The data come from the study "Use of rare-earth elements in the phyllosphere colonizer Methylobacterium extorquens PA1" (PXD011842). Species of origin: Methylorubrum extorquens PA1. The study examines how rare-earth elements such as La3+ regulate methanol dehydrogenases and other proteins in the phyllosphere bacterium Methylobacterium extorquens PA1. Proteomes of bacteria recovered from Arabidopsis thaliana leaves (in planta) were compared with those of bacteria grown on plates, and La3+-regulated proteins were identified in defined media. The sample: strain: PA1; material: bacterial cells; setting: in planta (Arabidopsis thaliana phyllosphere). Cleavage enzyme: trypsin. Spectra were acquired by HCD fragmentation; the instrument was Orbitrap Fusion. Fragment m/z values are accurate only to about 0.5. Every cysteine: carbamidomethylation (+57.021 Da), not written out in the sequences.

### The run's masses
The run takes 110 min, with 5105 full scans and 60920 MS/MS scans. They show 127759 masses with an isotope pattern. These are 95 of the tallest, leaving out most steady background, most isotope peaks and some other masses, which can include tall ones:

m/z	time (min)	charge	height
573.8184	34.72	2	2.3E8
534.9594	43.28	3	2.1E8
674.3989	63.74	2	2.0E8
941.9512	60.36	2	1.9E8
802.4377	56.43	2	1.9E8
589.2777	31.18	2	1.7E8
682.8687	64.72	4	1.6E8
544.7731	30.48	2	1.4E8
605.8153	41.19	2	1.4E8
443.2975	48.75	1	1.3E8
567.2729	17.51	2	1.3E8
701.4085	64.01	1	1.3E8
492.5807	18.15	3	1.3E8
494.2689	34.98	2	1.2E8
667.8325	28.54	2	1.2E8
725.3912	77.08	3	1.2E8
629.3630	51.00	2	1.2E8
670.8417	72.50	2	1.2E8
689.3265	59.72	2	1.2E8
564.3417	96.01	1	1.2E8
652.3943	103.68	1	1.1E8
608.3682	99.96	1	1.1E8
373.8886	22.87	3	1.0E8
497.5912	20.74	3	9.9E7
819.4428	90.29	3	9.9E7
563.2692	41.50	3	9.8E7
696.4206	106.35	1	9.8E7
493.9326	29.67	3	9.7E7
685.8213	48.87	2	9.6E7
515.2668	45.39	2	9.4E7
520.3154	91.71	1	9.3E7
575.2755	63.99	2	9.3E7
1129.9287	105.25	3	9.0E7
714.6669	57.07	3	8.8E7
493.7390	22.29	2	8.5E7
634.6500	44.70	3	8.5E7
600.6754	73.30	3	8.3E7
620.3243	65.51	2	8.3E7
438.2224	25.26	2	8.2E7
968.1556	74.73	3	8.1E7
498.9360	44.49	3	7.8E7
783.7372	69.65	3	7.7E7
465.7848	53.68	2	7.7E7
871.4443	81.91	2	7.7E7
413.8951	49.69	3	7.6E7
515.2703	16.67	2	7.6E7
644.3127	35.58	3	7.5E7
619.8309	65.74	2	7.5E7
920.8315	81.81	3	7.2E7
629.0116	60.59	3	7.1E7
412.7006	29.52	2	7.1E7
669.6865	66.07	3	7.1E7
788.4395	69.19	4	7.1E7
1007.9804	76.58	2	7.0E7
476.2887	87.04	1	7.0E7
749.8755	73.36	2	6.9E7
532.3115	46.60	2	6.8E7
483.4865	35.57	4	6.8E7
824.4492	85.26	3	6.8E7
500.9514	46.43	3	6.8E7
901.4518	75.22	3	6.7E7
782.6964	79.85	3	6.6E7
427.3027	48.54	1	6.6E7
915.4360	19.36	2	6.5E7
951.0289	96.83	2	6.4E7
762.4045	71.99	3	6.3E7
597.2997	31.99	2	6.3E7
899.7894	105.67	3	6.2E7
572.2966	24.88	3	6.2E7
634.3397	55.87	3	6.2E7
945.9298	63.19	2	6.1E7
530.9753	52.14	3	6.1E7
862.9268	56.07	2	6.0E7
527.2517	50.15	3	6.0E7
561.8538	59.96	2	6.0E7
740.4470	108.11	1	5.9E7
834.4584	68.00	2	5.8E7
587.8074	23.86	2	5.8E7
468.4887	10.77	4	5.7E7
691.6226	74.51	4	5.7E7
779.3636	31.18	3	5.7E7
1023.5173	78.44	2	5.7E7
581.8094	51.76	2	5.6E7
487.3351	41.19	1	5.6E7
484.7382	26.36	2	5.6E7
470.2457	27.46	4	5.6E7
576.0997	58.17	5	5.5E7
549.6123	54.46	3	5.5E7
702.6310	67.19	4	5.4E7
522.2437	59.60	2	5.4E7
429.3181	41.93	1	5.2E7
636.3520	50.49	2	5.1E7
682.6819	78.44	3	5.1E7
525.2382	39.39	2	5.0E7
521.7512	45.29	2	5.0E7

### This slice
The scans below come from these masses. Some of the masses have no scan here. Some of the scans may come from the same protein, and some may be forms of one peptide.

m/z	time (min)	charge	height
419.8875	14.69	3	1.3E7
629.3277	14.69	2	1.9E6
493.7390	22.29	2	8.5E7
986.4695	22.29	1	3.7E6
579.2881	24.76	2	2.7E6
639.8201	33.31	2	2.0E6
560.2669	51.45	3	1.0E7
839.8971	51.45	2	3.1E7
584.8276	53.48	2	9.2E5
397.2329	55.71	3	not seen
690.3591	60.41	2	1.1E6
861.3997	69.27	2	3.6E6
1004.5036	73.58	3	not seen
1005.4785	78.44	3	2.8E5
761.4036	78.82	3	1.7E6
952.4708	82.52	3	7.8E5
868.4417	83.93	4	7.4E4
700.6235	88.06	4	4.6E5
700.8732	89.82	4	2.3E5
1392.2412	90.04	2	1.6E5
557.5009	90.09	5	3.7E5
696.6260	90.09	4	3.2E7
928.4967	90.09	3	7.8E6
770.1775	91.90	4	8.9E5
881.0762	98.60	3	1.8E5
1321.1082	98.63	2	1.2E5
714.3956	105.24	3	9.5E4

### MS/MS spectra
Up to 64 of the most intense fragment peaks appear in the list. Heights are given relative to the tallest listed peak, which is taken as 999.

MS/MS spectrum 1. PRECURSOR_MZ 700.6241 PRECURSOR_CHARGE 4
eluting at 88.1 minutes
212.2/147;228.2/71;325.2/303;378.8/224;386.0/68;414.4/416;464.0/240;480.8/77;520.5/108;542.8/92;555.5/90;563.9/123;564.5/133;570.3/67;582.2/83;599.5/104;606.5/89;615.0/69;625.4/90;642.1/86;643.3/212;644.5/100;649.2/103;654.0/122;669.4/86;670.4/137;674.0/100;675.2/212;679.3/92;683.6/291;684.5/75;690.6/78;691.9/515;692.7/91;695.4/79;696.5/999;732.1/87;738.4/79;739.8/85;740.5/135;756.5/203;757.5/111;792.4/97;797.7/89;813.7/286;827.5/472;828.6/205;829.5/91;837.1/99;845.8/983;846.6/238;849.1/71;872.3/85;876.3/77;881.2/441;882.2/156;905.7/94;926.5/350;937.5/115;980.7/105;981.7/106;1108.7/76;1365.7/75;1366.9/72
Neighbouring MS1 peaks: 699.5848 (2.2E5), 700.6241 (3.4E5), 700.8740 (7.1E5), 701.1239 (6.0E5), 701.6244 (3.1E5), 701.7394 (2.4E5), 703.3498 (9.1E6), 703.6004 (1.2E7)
Explained peaks: 980.7 y8, 1108.7 y9, 1365.7 y11, 683.6 y11(2+), 739.8 y12(2+), 845.8 y14(2+), 881.2 y15(2+), 937.5 y16(2+), 643.3 b6, 756.5 b7, 378.8 b7(2+), 827.5 b8, 414.4 b8(2+), 926.5 b9, 464.0 b9(2+), 520.5 b10(2+), 738.4 b7-H2O, 625.4 b6-H2O or y16(3+), 696.5 p-H2O(4+), 644.5 b6+i, 757.5 b7+i, 828.6 b8+i, 1366.9 y11+i
Matches: {"HGFTSLLAVIAPNLPCKPNTLM[+15.9949]FNK": "firm"}
From: 5,6,7,8-tetrahydromethanopterin hydro-lyase (Mchl_2169, B7KXE2, Methylorubrum extorquens)

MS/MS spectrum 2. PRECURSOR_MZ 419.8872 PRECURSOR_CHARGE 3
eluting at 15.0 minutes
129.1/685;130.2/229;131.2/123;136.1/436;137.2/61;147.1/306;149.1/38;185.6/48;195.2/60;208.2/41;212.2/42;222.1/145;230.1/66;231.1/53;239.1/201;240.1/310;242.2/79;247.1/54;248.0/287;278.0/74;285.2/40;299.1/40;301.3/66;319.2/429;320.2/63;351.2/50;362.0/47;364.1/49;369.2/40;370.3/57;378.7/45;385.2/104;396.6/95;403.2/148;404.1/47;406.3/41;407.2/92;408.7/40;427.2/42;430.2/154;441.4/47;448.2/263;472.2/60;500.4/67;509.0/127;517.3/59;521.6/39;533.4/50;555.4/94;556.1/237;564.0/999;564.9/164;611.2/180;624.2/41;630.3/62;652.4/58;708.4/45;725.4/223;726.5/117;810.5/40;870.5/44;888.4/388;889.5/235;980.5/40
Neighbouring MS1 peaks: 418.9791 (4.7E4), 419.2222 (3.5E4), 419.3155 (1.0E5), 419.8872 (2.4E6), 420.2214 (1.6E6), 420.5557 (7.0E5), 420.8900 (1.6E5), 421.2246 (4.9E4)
Explained peaks: 147.1 y1, 248.0 y2, 319.2 y3, 448.2 y4, 611.2 y5, 725.4 y6, 888.4 y7, 509.0 y8(2+), 242.2 b2, 370.3 b3, 533.4 b4, 810.5 b6, 556.1 b9(2+), 129.1 y1-H2O, 301.3 y3-H2O, 430.2 y4-H2O, 564.0 y9-H2O(2+), 630.3 b5-NH3, 136.1 Imm-Y, 726.5 y6+i, 889.5 y7+i
Matches: {"IQKYNYEATK": "firm"}
From: 5,6,7,8-tetrahydromethanopterin hydro-lyase (Mchl_2169, B7KXE2, Methylorubrum extorquens)

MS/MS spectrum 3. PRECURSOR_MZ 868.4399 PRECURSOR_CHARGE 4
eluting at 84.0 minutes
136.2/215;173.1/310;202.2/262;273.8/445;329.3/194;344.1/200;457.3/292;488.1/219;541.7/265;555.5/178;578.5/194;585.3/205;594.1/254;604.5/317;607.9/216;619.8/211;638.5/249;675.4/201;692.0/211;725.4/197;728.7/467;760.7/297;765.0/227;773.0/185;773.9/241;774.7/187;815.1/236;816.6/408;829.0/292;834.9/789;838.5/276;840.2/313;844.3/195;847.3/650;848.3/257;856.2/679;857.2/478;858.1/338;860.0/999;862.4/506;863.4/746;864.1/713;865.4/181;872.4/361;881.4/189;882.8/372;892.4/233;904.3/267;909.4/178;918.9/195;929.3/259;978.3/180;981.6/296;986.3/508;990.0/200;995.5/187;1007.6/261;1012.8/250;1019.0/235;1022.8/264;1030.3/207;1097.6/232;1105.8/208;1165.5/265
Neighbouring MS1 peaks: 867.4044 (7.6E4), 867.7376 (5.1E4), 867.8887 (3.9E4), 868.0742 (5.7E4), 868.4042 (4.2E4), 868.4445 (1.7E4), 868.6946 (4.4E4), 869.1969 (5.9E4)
Explained peaks: 329.3 y3, 457.3 y4, 872.4 y16(2+), 929.3 y17(2+), 619.8 y17(3+), 986.3 y19(2+), 1165.5 b25-H2O(2+), 844.3 b9-NH3 or y15(2+), 864.1 p-H2O(4+), 136.2 Imm-Y
Matches: {"SDADQEASGVLIGSGIGGIGTIYDASVTLHEKGPR": "good"}
From: 3-oxoacyl-[acyl-carrier-protein] synthase 2 (fabF, A0AAX3WIU5, Methylorubrum extorquens)

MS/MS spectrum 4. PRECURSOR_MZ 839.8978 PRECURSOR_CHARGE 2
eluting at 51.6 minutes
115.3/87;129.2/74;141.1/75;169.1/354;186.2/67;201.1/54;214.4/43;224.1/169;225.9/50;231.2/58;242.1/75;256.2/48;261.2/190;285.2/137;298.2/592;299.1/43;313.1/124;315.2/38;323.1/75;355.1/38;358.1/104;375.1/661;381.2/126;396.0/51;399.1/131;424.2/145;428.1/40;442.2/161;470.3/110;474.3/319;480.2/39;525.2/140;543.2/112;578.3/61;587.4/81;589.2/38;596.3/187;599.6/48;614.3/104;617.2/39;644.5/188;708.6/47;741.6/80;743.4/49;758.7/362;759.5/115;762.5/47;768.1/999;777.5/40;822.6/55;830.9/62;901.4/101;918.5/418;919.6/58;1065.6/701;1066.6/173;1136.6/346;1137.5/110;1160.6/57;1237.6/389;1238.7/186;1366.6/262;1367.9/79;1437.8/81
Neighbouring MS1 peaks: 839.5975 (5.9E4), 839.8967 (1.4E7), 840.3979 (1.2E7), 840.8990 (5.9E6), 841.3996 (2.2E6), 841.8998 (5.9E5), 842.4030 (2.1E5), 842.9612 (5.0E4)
Explained peaks: 261.2 y2, 375.1 y3, 474.3 y4, 587.4 y5, 644.5 y6, 918.5 y8, 1065.6 y9, 1136.6 y10, 1237.6 y11, 1366.6 y12, 1437.8 y13, 768.1 y14(2+), 242.1 b3, 313.1 b4, 442.2 b5, 543.2 b6, 614.3 b7, 129.2 y1-H2O, 901.4 y8-NH3, 224.1 b3-H2O, 424.2 b5-H2O, 525.2 b6-H2O, 596.3 b7-H2O, 743.4 b8-H2O, 285.2 a4, 830.9 p-H2O(2+), 919.6 y8+i, 1066.6 y9+i, 1137.5 y10+i, 1238.7 y11+i
Matches: {"GSPAETAFCNGLVNNK": "firm"}
From: 5,6,7,8-tetrahydromethanopterin hydro-lyase (Mchl_2169, B7KXE2, Methylorubrum extorquens)

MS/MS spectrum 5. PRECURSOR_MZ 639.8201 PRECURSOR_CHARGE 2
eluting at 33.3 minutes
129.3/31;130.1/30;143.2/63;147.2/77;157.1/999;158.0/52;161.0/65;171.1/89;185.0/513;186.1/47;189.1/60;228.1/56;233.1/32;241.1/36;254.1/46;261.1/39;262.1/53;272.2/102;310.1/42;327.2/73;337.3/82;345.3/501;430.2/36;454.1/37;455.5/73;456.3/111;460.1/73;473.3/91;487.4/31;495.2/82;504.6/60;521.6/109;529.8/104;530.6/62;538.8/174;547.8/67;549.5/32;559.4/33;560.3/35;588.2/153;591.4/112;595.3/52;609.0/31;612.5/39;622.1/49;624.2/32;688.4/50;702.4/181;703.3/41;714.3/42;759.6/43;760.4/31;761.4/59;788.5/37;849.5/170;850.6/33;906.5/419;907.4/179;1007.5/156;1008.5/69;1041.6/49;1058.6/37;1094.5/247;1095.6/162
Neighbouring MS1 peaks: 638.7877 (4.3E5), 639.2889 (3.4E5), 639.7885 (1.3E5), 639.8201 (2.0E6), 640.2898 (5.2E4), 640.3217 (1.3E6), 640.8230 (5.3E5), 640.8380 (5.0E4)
Explained peaks: 147.2 y1, 345.3 y3, 473.3 y4, 588.2 y5, 702.4 y6, 849.5 y7, 906.5 y8, 1007.5 y9, 1094.5 y10, 547.8 y10(2+), 185.0 b2, 272.2 b3, 430.2 b5, 327.2 y3-H2O, 456.3 y4-NH3, 538.8 y10-H2O(2+), 254.1 b3-H2O, 559.4 b6-H2O, 788.5 b8-H2O, 157.1 a2, 703.3 y6+i, 850.6 y7+i, 907.4 y8+i, 1008.5 y9+i, 1095.6 y10+i
Matches: {"ALSTGFNDQPTK": "firm"}
From: 3-oxoacyl-[acyl-carrier-protein] synthase 2 (fabF, A0AAX3WIU5, Methylorubrum extorquens)

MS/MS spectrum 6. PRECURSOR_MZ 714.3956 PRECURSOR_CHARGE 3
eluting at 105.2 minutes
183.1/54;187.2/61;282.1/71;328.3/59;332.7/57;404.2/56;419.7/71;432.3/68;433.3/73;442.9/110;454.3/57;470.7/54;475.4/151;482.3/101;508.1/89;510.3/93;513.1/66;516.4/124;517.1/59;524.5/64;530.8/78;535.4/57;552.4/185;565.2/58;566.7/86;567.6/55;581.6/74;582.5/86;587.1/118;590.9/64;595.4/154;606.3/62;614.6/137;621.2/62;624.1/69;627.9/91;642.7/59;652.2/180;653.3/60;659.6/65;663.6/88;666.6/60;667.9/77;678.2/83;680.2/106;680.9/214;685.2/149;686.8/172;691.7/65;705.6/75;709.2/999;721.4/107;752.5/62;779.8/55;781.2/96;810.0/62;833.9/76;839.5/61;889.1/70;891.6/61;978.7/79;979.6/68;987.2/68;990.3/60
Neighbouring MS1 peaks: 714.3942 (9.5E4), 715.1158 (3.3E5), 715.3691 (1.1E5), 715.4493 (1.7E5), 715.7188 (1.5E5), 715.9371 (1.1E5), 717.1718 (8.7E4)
Explained peaks: 404.2 y4, 721.4 y7, 891.6 y9, 686.8 y14(2+), 328.3 b3, 582.5 b11(2+), 752.5 b7-NH3
Matches: {"VDLLNITPLALSGLSETEAGK": "good"}
From: Formylmethanofuran dehydrogenase subunit C (Mext_1824, A0ABF7PFK3, Methylorubrum extorquens)

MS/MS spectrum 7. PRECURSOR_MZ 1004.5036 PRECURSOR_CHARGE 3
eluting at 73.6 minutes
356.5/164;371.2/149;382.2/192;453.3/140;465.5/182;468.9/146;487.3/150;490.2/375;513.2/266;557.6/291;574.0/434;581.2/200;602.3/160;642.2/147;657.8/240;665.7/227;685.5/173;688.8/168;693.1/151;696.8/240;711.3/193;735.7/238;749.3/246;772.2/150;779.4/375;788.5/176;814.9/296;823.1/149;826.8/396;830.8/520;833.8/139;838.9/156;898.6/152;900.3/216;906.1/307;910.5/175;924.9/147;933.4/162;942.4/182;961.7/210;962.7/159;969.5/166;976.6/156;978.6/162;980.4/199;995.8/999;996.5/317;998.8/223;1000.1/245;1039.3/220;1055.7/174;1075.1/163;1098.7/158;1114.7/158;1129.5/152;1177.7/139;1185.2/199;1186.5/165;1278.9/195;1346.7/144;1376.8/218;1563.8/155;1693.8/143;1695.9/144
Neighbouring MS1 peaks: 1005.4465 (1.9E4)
Explained peaks: 1114.7 y10, 513.2 b5, 826.8 b15(2+), 906.1 b17(2+), 1000.1 b19(2+), 1376.8 b26(2+), 371.2 y3-H2O, 996.5 y9-NH3, 749.3 y14(2+) or b14-H2O(2+), 998.8 p-H2O(3+)
Matches: {"RAGIDPSEIDYINAHGTSTPLGDELELK": "good"}
From: 3-oxoacyl-[acyl-carrier-protein] synthase 2 (fabF, A0AAX3WIU5, Methylorubrum extorquens)

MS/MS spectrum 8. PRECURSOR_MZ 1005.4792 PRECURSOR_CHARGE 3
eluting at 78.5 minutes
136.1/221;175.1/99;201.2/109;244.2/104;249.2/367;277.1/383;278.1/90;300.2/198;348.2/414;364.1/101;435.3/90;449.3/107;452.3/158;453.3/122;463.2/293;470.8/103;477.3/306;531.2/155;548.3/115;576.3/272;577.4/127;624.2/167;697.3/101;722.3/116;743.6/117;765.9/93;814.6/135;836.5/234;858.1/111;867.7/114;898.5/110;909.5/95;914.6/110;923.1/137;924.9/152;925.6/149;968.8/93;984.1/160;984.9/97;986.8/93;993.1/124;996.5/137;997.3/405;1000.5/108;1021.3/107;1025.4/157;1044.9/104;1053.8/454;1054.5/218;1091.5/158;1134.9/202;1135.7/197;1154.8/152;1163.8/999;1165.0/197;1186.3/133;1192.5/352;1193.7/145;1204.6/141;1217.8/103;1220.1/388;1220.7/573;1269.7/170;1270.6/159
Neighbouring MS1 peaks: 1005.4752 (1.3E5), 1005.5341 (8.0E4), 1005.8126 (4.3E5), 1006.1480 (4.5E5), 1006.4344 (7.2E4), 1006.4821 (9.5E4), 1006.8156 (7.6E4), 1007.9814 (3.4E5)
Explained peaks: 175.1 y1, 452.3 y4, 624.2 y6, 836.5 y8, 1091.5 y11, 1192.5 y12, 924.9 y18(2+), 1025.4 y20(2+), 1053.8 y21(2+), 1163.8 y23(2+), 1220.1 y24(2+), 1269.7 y25(2+), 277.1 b2, 348.2 b3, 477.3 b4, 576.3 b5, 909.5 b8, 249.2 a2, 449.3 a4, 722.3 y7-NH3 or y14(2+), 136.1 Imm-Y, 577.4 b5+i, 1193.7 y12+i
Matches: {"IYAEVIGYGLSGDAYHITSPAPDGDGGYR": "firm"}
From: 3-oxoacyl-[acyl-carrier-protein] synthase 2 (fabF, A0AAX3WIU5, Methylorubrum extorquens)

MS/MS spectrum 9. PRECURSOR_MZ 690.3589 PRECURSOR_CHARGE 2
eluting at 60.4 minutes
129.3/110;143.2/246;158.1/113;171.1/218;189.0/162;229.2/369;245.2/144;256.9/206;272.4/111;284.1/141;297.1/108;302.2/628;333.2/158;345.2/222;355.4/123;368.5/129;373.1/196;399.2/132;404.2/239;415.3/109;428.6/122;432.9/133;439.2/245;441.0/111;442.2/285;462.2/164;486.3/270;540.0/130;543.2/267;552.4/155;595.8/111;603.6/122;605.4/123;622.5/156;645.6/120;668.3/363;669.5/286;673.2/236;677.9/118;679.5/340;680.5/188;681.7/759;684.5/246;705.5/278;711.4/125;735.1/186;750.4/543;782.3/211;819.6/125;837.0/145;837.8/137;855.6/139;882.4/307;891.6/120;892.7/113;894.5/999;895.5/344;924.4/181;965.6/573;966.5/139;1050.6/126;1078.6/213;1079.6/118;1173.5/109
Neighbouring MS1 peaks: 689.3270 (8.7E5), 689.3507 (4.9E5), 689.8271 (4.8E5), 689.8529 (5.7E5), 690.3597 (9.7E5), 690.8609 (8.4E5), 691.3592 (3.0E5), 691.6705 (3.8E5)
Explained peaks: 333.2 y3, 404.2 y4, 622.5 y6, 679.5 y7, 750.4 y8, 894.5 y10, 965.6 y11, 1078.6 y12, 540.0 y12(2+), 189.0 b2, 302.2 b3, 415.3 b4, 486.3 b5, 158.1 y1-NH3, 245.2 y2-NH3, 171.1 b2-H2O, 284.1 b3-H2O, 681.7 p-H2O(2+), 680.5 y7+i, 895.5 y10+i, 966.5 y11+i, 1079.6 y12+i
Matches: {"GMILAGSAGAFAASR": "firm"}
From: Formylmethanofuran dehydrogenase subunit C (Mext_1824, A0ABF7PFK3, Methylorubrum extorquens)

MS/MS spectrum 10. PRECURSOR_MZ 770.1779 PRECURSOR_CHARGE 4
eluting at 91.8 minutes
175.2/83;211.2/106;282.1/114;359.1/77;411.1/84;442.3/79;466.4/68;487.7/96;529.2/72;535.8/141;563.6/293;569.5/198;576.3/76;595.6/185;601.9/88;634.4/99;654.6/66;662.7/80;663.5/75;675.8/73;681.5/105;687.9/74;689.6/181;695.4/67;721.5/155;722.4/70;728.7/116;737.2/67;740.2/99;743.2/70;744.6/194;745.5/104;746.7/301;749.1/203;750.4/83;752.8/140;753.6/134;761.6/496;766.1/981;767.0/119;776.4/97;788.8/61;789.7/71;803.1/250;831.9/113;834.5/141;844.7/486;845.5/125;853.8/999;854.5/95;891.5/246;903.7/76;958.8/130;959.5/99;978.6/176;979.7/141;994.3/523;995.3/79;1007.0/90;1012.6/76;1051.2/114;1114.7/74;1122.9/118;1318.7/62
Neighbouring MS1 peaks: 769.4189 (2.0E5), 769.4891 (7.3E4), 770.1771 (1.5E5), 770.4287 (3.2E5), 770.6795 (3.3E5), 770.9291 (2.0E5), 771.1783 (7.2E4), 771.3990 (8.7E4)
Explained peaks: 634.4 y6, 721.5 y7, 834.5 y8, 891.5 y9, 978.6 y10, 1318.7 y25(2+), 442.3 b4, 576.3 b10(2+), 689.6 b12(2+), 746.7 b13(2+), 803.1 b14(2+), 535.8 b14(3+), 853.8 b15(2+), 569.5 b15(3+), 601.9 b16(3+), 958.8 b17(2+), 994.3 b18(2+), 1122.9 b21(2+), 749.1 b21(3+), 728.7 y15-H2O(2+), 1012.6 y20-H2O(2+), 844.7 b15-H2O(2+), 766.1 p-H2O(4+), 722.4 y7+i
Matches: {"LRGDLPERVDLLNITPLALSGLSETEAGK": "firm"}
From: Formylmethanofuran dehydrogenase subunit C (Mext_1824, A0ABF7PFK3, Methylorubrum extorquens)

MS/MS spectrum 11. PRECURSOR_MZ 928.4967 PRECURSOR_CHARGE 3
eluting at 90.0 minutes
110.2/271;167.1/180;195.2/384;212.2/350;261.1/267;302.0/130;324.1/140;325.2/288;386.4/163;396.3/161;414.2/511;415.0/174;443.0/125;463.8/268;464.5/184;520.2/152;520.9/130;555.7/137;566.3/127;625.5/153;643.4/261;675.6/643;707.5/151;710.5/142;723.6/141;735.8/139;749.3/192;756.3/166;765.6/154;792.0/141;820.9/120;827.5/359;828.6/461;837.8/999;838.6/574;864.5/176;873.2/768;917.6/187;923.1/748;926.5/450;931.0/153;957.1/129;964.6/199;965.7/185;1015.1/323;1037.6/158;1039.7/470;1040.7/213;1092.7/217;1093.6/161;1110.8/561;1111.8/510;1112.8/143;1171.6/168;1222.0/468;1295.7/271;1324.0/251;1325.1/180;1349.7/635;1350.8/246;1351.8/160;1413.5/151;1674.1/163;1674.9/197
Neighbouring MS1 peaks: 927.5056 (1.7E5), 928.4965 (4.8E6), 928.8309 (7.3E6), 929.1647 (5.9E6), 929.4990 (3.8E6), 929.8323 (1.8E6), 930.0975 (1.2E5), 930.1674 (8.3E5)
Compared with scan 1, this peptide measures about 16.00 Da lighter. Shared peaks include that scan's b6, b7, b8, b8(2+), b9 and b9(2+). Shifted by that mass, divided by the ion's charge: scan 1's y8 to 964.6, y9 to 1092.7, y11 to 1349.7, y11(2+) to 675.6, y14(2+) to 837.8.
Explained peaks: 261.1 y2, 964.6 y8, 1092.7 y9, 1349.7 y11, 675.6 y11(2+), 837.8 y14(2+), 873.2 y15(2+), 1171.6 y21(2+), 1222.0 y22(2+), 1295.7 y23(2+), 1324.0 y24(2+), 195.2 b2, 443.0 b4, 643.4 b6, 756.3 b7, 827.5 b8, 414.2 b8(2+), 926.5 b9, 463.8 b9(2+), 1039.7 b10, 1110.8 b11, 749.3 b21(3+), 828.6 y14-H2O(2+), 324.1 b3-H2O, 625.5 b6-H2O, 167.1 a2, 1674.1 y14 or b16-H2O, 110.2 Imm-H, 1040.7 b10+i, 1093.6 y9+i, 1350.8 y11+i
Matches: {"HGFTSLLAVIAPNLPCKPNTLMFNK": "firm"}
From: 5,6,7,8-tetrahydromethanopterin hydro-lyase (Mchl_2169, B7KXE2, Methylorubrum extorquens)

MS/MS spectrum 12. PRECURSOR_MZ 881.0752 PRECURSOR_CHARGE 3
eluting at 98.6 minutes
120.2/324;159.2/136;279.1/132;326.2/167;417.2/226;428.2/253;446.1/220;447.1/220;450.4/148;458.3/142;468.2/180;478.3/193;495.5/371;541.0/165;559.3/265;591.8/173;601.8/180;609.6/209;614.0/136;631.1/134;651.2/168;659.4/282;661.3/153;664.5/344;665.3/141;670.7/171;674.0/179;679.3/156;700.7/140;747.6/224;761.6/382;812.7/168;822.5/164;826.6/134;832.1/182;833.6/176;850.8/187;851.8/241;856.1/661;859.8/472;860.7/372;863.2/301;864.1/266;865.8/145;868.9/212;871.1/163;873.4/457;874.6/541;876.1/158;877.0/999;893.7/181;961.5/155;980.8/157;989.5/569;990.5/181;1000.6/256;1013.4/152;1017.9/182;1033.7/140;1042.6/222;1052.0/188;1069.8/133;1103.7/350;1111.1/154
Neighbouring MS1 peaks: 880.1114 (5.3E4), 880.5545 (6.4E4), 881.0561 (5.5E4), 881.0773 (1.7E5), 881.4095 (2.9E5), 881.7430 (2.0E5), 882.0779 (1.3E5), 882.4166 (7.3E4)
Explained peaks: 478.3 y4, 664.5 y5, 447.1 y7(2+), 989.5 y8, 495.5 y8(2+), 1103.7 y9, 559.3 b5, 120.2 Imm-F, 159.2 Imm-W, 990.5 y8+i
Matches: {"IACTLPFGDGSNGTFNPDLWMEAK": "good"}
From: 3-oxoacyl-[acyl-carrier-protein] synthase 2 (fabF, A0AAX3WIU5, Methylorubrum extorquens)

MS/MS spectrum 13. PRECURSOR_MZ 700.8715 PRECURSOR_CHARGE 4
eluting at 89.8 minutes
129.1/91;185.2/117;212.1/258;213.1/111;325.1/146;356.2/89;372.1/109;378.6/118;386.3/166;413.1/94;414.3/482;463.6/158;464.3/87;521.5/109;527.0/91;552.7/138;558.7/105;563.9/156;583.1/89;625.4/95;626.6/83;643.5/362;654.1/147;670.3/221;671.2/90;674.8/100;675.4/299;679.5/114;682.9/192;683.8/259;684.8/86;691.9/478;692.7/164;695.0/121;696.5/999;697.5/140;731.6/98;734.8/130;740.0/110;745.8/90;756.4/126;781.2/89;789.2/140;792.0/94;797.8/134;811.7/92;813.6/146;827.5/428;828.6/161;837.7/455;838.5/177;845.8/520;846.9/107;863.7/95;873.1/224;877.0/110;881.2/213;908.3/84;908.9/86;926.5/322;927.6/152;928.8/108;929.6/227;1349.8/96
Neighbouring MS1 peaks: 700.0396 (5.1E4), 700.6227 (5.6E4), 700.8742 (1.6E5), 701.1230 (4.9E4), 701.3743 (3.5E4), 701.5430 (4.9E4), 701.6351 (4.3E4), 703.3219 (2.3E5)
Explained peaks: 797.8 y13(2+), 845.8 y14(2+), 643.5 b6, 756.4 b7, 827.5 b8, 414.3 b8(2+), 926.5 b9, 129.1 y1-H2O, 696.5 p-H2O(4+), 828.6 b8+i, 927.6 b9+i
Matches: {"HGFTSLLAVIAPNLPCKPNTLM[+15.9949]FN[+0.9840]K": "speculative", "HGFTSLLAVIAPNLPCKPN[+0.9840]TLM[+15.9949]FNK": "speculative", "HGFTSLLAVIAPN[+0.9840]LPCKPNTLM[+15.9949]FNK": "speculative", "HGFTSLLAVIAPNLPCKPNTLM[+15.9949]FNK with an M+1 precursor": "speculative"}
From: 5,6,7,8-tetrahydromethanopterin hydro-lyase (Mchl_2169, B7KXE2, Methylorubrum extorquens), if the peptide is right

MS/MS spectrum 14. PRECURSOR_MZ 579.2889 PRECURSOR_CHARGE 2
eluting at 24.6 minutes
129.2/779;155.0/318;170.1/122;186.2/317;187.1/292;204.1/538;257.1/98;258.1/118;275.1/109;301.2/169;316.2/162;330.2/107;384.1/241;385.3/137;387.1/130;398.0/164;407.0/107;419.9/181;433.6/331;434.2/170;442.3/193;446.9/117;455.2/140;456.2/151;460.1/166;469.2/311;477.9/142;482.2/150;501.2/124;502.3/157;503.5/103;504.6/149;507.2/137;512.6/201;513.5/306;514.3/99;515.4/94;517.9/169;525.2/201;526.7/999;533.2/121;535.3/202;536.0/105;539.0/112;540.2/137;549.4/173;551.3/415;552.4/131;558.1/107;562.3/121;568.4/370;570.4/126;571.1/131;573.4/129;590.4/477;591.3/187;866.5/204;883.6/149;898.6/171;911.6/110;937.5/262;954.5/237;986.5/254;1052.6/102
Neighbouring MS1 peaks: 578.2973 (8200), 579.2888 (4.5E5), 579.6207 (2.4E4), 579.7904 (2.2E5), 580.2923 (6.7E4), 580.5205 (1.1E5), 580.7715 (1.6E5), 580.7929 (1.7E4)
Explained peaks: 204.1 y2, 275.1 y3, 590.4 y6, 986.5 y10, 330.2 b3, 568.4 b5, 883.6 b8, 954.5 b9, 186.2 y2-H2O, 257.1 y3-H2O, 551.3 b5-NH3, 866.5 b8-NH3, 937.5 b9-NH3, 570.4 p-H2O(2+), 552.4 b5-NH3+i, 591.3 y6+i
Matches: {"[+43.0058]-KSATHPFAANA": "tentative"}
From: 5,6,7,8-tetrahydromethanopterin hydro-lyase (Mchl_2169, B7KXE2, Methylorubrum extorquens), if the peptide is right

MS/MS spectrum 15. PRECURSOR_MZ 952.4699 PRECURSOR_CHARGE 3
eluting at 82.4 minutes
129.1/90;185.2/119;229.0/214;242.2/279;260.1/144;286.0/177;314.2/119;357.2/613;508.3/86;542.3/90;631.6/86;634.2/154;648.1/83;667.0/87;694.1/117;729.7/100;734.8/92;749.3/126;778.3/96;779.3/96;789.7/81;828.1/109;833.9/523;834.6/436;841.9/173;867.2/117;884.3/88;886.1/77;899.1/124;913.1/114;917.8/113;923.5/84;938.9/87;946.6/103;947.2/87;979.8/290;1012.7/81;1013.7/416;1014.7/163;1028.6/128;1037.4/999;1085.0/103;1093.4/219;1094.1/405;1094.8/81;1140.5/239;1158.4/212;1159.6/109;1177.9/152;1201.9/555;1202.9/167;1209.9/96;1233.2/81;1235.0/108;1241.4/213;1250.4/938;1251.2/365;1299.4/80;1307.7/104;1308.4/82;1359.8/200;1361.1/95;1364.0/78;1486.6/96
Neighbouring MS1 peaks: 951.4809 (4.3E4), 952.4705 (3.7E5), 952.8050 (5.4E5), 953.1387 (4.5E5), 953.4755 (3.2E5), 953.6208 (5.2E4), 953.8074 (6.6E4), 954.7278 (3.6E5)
Explained peaks: 260.1 y2, 631.6 y5, 1013.7 y9, 841.9 y16(2+), 979.8 y18(2+), 1037.4 y19(2+), 729.7 y20(3+), 1158.4 y21(2+), 1250.4 y23(2+), 833.9 y23(3+), 1307.7 y24(2+), 1364.0 y25(2+), 129.1 b2, 242.2 b3, 357.2 b4, 828.1 b16(2+), 1177.9 b23(2+), 1241.4 y23-H2O(2+), 913.1 b18-H2O(2+), 749.3 y14(2+) or b14(2+), 1201.9 y22(2+) or y11, 1359.8 y13 or b13, 946.6 p-H2O(3+), 1014.7 y9+i
Matches: {"AGIDPSEIDYINAHGTSTPLGDELELK": "firm"}
From: 3-oxoacyl-[acyl-carrier-protein] synthase 2 (fabF, A0AAX3WIU5, Methylorubrum extorquens)

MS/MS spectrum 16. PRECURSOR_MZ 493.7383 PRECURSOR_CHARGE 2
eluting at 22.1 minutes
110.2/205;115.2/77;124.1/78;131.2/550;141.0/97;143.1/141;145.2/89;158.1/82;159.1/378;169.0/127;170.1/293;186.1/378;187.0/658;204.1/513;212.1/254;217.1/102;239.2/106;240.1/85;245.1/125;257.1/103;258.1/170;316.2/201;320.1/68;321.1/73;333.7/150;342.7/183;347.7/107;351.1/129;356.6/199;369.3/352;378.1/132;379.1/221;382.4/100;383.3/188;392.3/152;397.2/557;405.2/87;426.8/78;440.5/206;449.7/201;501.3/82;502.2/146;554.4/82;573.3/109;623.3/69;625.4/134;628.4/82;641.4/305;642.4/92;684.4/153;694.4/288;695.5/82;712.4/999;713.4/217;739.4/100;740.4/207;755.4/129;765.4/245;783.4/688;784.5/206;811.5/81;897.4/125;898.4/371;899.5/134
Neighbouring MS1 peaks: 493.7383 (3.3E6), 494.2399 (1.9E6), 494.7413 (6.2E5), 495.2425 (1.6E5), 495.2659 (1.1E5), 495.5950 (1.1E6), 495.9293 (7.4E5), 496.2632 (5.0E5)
Explained peaks: 204.1 y2, 899.5 y9, 159.1 b2, 397.2 b4, 641.4 b6, 321.1 b6(2+), 712.4 b7, 783.4 b8, 897.4 b9, 186.1 y2-H2O, 573.3 y6-NH3, 623.3 b6-H2O, 694.4 b7-H2O, 765.4 b8-H2O, 131.2 a2, 684.4 a7, 755.4 a8, 110.2 Imm-H, 642.4 b6+i, 695.5 b7-H2O+i, 713.4 b7+i, 784.5 b8+i
Matches: {"SATHPFAANA": "firm"}
From: 5,6,7,8-tetrahydromethanopterin hydro-lyase (Mchl_2169, B7KXE2, Methylorubrum extorquens)

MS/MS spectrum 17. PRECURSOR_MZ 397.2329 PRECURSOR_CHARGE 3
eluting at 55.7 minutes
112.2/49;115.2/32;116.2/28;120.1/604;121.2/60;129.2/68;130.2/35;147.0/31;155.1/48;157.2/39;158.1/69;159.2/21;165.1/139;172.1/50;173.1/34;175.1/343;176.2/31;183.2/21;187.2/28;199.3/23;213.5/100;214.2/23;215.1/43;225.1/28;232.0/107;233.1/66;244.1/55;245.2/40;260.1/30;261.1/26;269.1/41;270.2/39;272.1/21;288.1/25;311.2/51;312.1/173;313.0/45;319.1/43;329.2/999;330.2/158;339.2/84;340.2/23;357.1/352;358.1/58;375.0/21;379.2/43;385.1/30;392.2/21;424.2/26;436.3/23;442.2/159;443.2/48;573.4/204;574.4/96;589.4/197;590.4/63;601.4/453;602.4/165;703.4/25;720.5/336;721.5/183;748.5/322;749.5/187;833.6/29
Explained peaks: 175.1 y1, 232.0 y2, 329.2 y3, 165.1 y3(2+), 442.2 y4, 589.4 y5, 357.1 b3, 601.4 b5, 748.5 b6, 158.1 y1-NH3, 214.2 y2-H2O, 215.1 y2-NH3, 311.2 y3-H2O, 312.1 y3-NH3, 424.2 y4-H2O, 339.2 b3-H2O, 436.3 b4-H2O, 573.4 a5, 120.1 Imm-F, 358.1 b3+i, 443.2 y4+i, 590.4 y5+i, 602.4 b5+i, 749.5 b6+i
Matches: {"RISPFFIPGR": "firm"}
From: 3-oxoacyl-[acyl-carrier-protein] synthase 2 (fabF, A0AAX3WIU5, Methylorubrum extorquens)

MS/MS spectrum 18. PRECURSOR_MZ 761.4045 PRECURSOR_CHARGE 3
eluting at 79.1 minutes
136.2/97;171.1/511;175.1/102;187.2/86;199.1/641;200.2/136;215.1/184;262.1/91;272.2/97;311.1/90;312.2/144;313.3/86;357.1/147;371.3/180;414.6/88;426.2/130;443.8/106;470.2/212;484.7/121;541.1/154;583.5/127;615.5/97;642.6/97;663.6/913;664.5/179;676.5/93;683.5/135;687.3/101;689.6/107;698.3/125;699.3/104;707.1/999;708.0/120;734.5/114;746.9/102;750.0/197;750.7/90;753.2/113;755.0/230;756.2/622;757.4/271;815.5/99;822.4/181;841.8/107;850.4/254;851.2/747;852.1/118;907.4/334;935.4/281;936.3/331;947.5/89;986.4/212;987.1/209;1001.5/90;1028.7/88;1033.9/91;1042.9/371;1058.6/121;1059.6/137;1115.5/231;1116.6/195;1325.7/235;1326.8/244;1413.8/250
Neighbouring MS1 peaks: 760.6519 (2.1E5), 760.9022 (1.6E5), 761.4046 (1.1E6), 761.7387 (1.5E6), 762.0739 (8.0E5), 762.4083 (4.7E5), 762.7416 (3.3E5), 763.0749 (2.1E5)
Explained peaks: 175.1 y1, 262.1 y2, 815.5 y6, 1001.5 y8, 1058.6 y9, 1115.5 y10, 1325.7 y12, 663.6 y12(2+), 707.1 y13(2+), 756.2 y14(2+), 822.4 y15(2+), 850.4 y16(2+), 907.4 y17(2+), 935.4 y18(2+), 986.4 y19(2+), 1042.9 y20(2+), 199.1 b2, 312.2 b3, 470.2 b5, 583.5 b6, 734.5 b16(2+), 171.1 a2, 1116.6 y10+i, 1326.8 y12+i
Matches: {"VVITGLGMVSPLGGSVEHTWSR": "firm"}
From: 3-oxoacyl-[acyl-carrier-protein] synthase 2 (fabF, A0AAX3WIU5, Methylorubrum extorquens)

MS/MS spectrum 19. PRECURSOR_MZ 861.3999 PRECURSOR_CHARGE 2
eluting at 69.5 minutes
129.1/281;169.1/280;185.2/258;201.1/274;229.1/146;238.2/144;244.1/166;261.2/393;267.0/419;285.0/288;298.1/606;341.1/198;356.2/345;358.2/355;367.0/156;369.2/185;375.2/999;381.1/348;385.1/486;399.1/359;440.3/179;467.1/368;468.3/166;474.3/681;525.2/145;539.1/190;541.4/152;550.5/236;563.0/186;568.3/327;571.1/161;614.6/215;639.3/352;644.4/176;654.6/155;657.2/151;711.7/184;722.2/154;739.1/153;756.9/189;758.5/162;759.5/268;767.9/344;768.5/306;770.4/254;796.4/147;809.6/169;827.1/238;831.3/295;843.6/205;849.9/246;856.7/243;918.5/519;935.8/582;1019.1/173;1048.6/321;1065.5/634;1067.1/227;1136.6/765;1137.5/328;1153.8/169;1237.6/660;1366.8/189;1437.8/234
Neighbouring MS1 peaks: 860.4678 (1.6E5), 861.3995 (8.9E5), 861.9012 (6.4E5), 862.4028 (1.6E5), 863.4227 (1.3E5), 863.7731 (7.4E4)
Compared with scan 4, the neutral mass is about 43.00 Da heavier. Shared peaks include that scan's y6, y8, y9, y10, y11, y12, y13 and y14(2+). Moved by the same mass: scan 4's b4 to 356.2, b7 to 657.2.
Explained peaks: 261.2 y2, 375.2 y3, 474.3 y4, 644.4 y6, 758.5 y7, 918.5 y8, 1065.5 y9, 1136.6 y10, 1237.6 y11, 1366.8 y12, 1437.8 y13, 767.9 y14(2+), 356.2 b4, 657.2 b7, 129.1 y1-H2O, 244.1 y2-NH3, 358.2 y3-NH3, 467.1 b5-H2O, 568.3 b6-H2O, 639.3 b7-H2O, 1137.5 y10+i
Matches: {"[+43.0058]-GSPAETAFCNGLVNNK": "tentative"}
From: 5,6,7,8-tetrahydromethanopterin hydro-lyase (Mchl_2169, B7KXE2, Methylorubrum extorquens), if the peptide is right

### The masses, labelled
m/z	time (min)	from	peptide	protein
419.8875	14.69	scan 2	IQKYNYEATK	5,6,7,8-tetrahydromethanopterin hydro-lyase (B7KXE2)
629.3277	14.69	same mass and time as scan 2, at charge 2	IQKYNYEATK	5,6,7,8-tetrahydromethanopterin hydro-lyase (B7KXE2)
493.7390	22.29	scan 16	SATHPFAANA	5,6,7,8-tetrahydromethanopterin hydro-lyase (B7KXE2)
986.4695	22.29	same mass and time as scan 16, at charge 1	SATHPFAANA	5,6,7,8-tetrahydromethanopterin hydro-lyase (B7KXE2)
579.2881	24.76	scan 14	[+43.0058]-KSATHPFAANA (only a guess)	5,6,7,8-tetrahydromethanopterin hydro-lyase (B7KXE2), if the peptide is right
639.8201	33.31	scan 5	ALSTGFNDQPTK	fabF
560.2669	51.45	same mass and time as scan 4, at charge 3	GSPAETAFCNGLVNNK	5,6,7,8-tetrahydromethanopterin hydro-lyase (B7KXE2)
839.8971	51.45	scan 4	GSPAETAFCNGLVNNK	5,6,7,8-tetrahydromethanopterin hydro-lyase (B7KXE2)
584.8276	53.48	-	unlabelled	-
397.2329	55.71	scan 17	RISPFFIPGR	fabF
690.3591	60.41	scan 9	GMILAGSAGAFAASR	Formylmethanofuran dehydrogenase subunit C (A0ABF7PFK3)
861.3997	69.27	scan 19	[+43.0058]-GSPAETAFCNGLVNNK (uncertain)	5,6,7,8-tetrahydromethanopterin hydro-lyase (B7KXE2), if the peptide is right
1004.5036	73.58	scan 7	RAGIDPSEIDYINAHGTSTPLGDELELK	fabF
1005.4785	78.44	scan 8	IYAEVIGYGLSGDAYHITSPAPDGDGGYR	fabF
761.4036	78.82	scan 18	VVITGLGMVSPLGGSVEHTWSR	fabF
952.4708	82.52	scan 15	AGIDPSEIDYINAHGTSTPLGDELELK	fabF
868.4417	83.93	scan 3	SDADQEASGVLIGSGIGGIGTIYDASVTLHEKGPR	fabF
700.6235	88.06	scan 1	HGFTSLLAVIAPNLPCKPNTLM[+15.9949]FNK	5,6,7,8-tetrahydromethanopterin hydro-lyase (B7KXE2)
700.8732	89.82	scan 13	HGFTSLLAVIAPNLPCKPNTLM[+15.9949]FN[+0.9840]K (only a guess)	5,6,7,8-tetrahydromethanopterin hydro-lyase (B7KXE2), if the peptide is right
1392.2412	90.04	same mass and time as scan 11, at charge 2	HGFTSLLAVIAPNLPCKPNTLMFNK	5,6,7,8-tetrahydromethanopterin hydro-lyase (B7KXE2)
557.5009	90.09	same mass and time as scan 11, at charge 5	HGFTSLLAVIAPNLPCKPNTLMFNK	5,6,7,8-tetrahydromethanopterin hydro-lyase (B7KXE2)
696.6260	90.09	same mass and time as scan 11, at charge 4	HGFTSLLAVIAPNLPCKPNTLMFNK	5,6,7,8-tetrahydromethanopterin hydro-lyase (B7KXE2)
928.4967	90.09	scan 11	HGFTSLLAVIAPNLPCKPNTLMFNK	5,6,7,8-tetrahydromethanopterin hydro-lyase (B7KXE2)
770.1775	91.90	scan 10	LRGDLPERVDLLNITPLALSGLSETEAGK	Formylmethanofuran dehydrogenase subunit C (A0ABF7PFK3)
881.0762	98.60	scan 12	IACTLPFGDGSNGTFNPDLWMEAK	fabF
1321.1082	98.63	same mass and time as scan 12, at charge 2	IACTLPFGDGSNGTFNPDLWMEAK	fabF
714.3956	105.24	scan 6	VDLLNITPLALSGLSETEAGK	Formylmethanofuran dehydrogenase subunit C (A0ABF7PFK3)

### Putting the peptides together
- Scans 1, 2, 4, 11 and 16: 4 peptides of 5,6,7,8-tetrahydromethanopterin hydro-lyase (Mchl_2169, B7KXE2, Methylorubrum extorquens). These scans cover residues 31-71, 130-139 and 161-170 of its 170 residues. Scans 13, 14 and 19 may belong here too.
- Scans 3, 5, 7, 8, 12, 15, 17 and 18: 8 peptides of 3-oxoacyl-[acyl-carrier-protein] synthase 2 (fabF, A0AAX3WIU5, Methylorubrum extorquens). These scans cover residues 4-25, 48-71, 100-144, 214-225, 261-289 and 297-324 of its 420 residues.
- Scans 6, 9 and 10: 3 peptides of Formylmethanofuran dehydrogenase subunit C (Mext_1824, A0ABF7PFK3, Methylorubrum extorquens). These scans cover residues 6-34 and 162-176 of its 265 residues.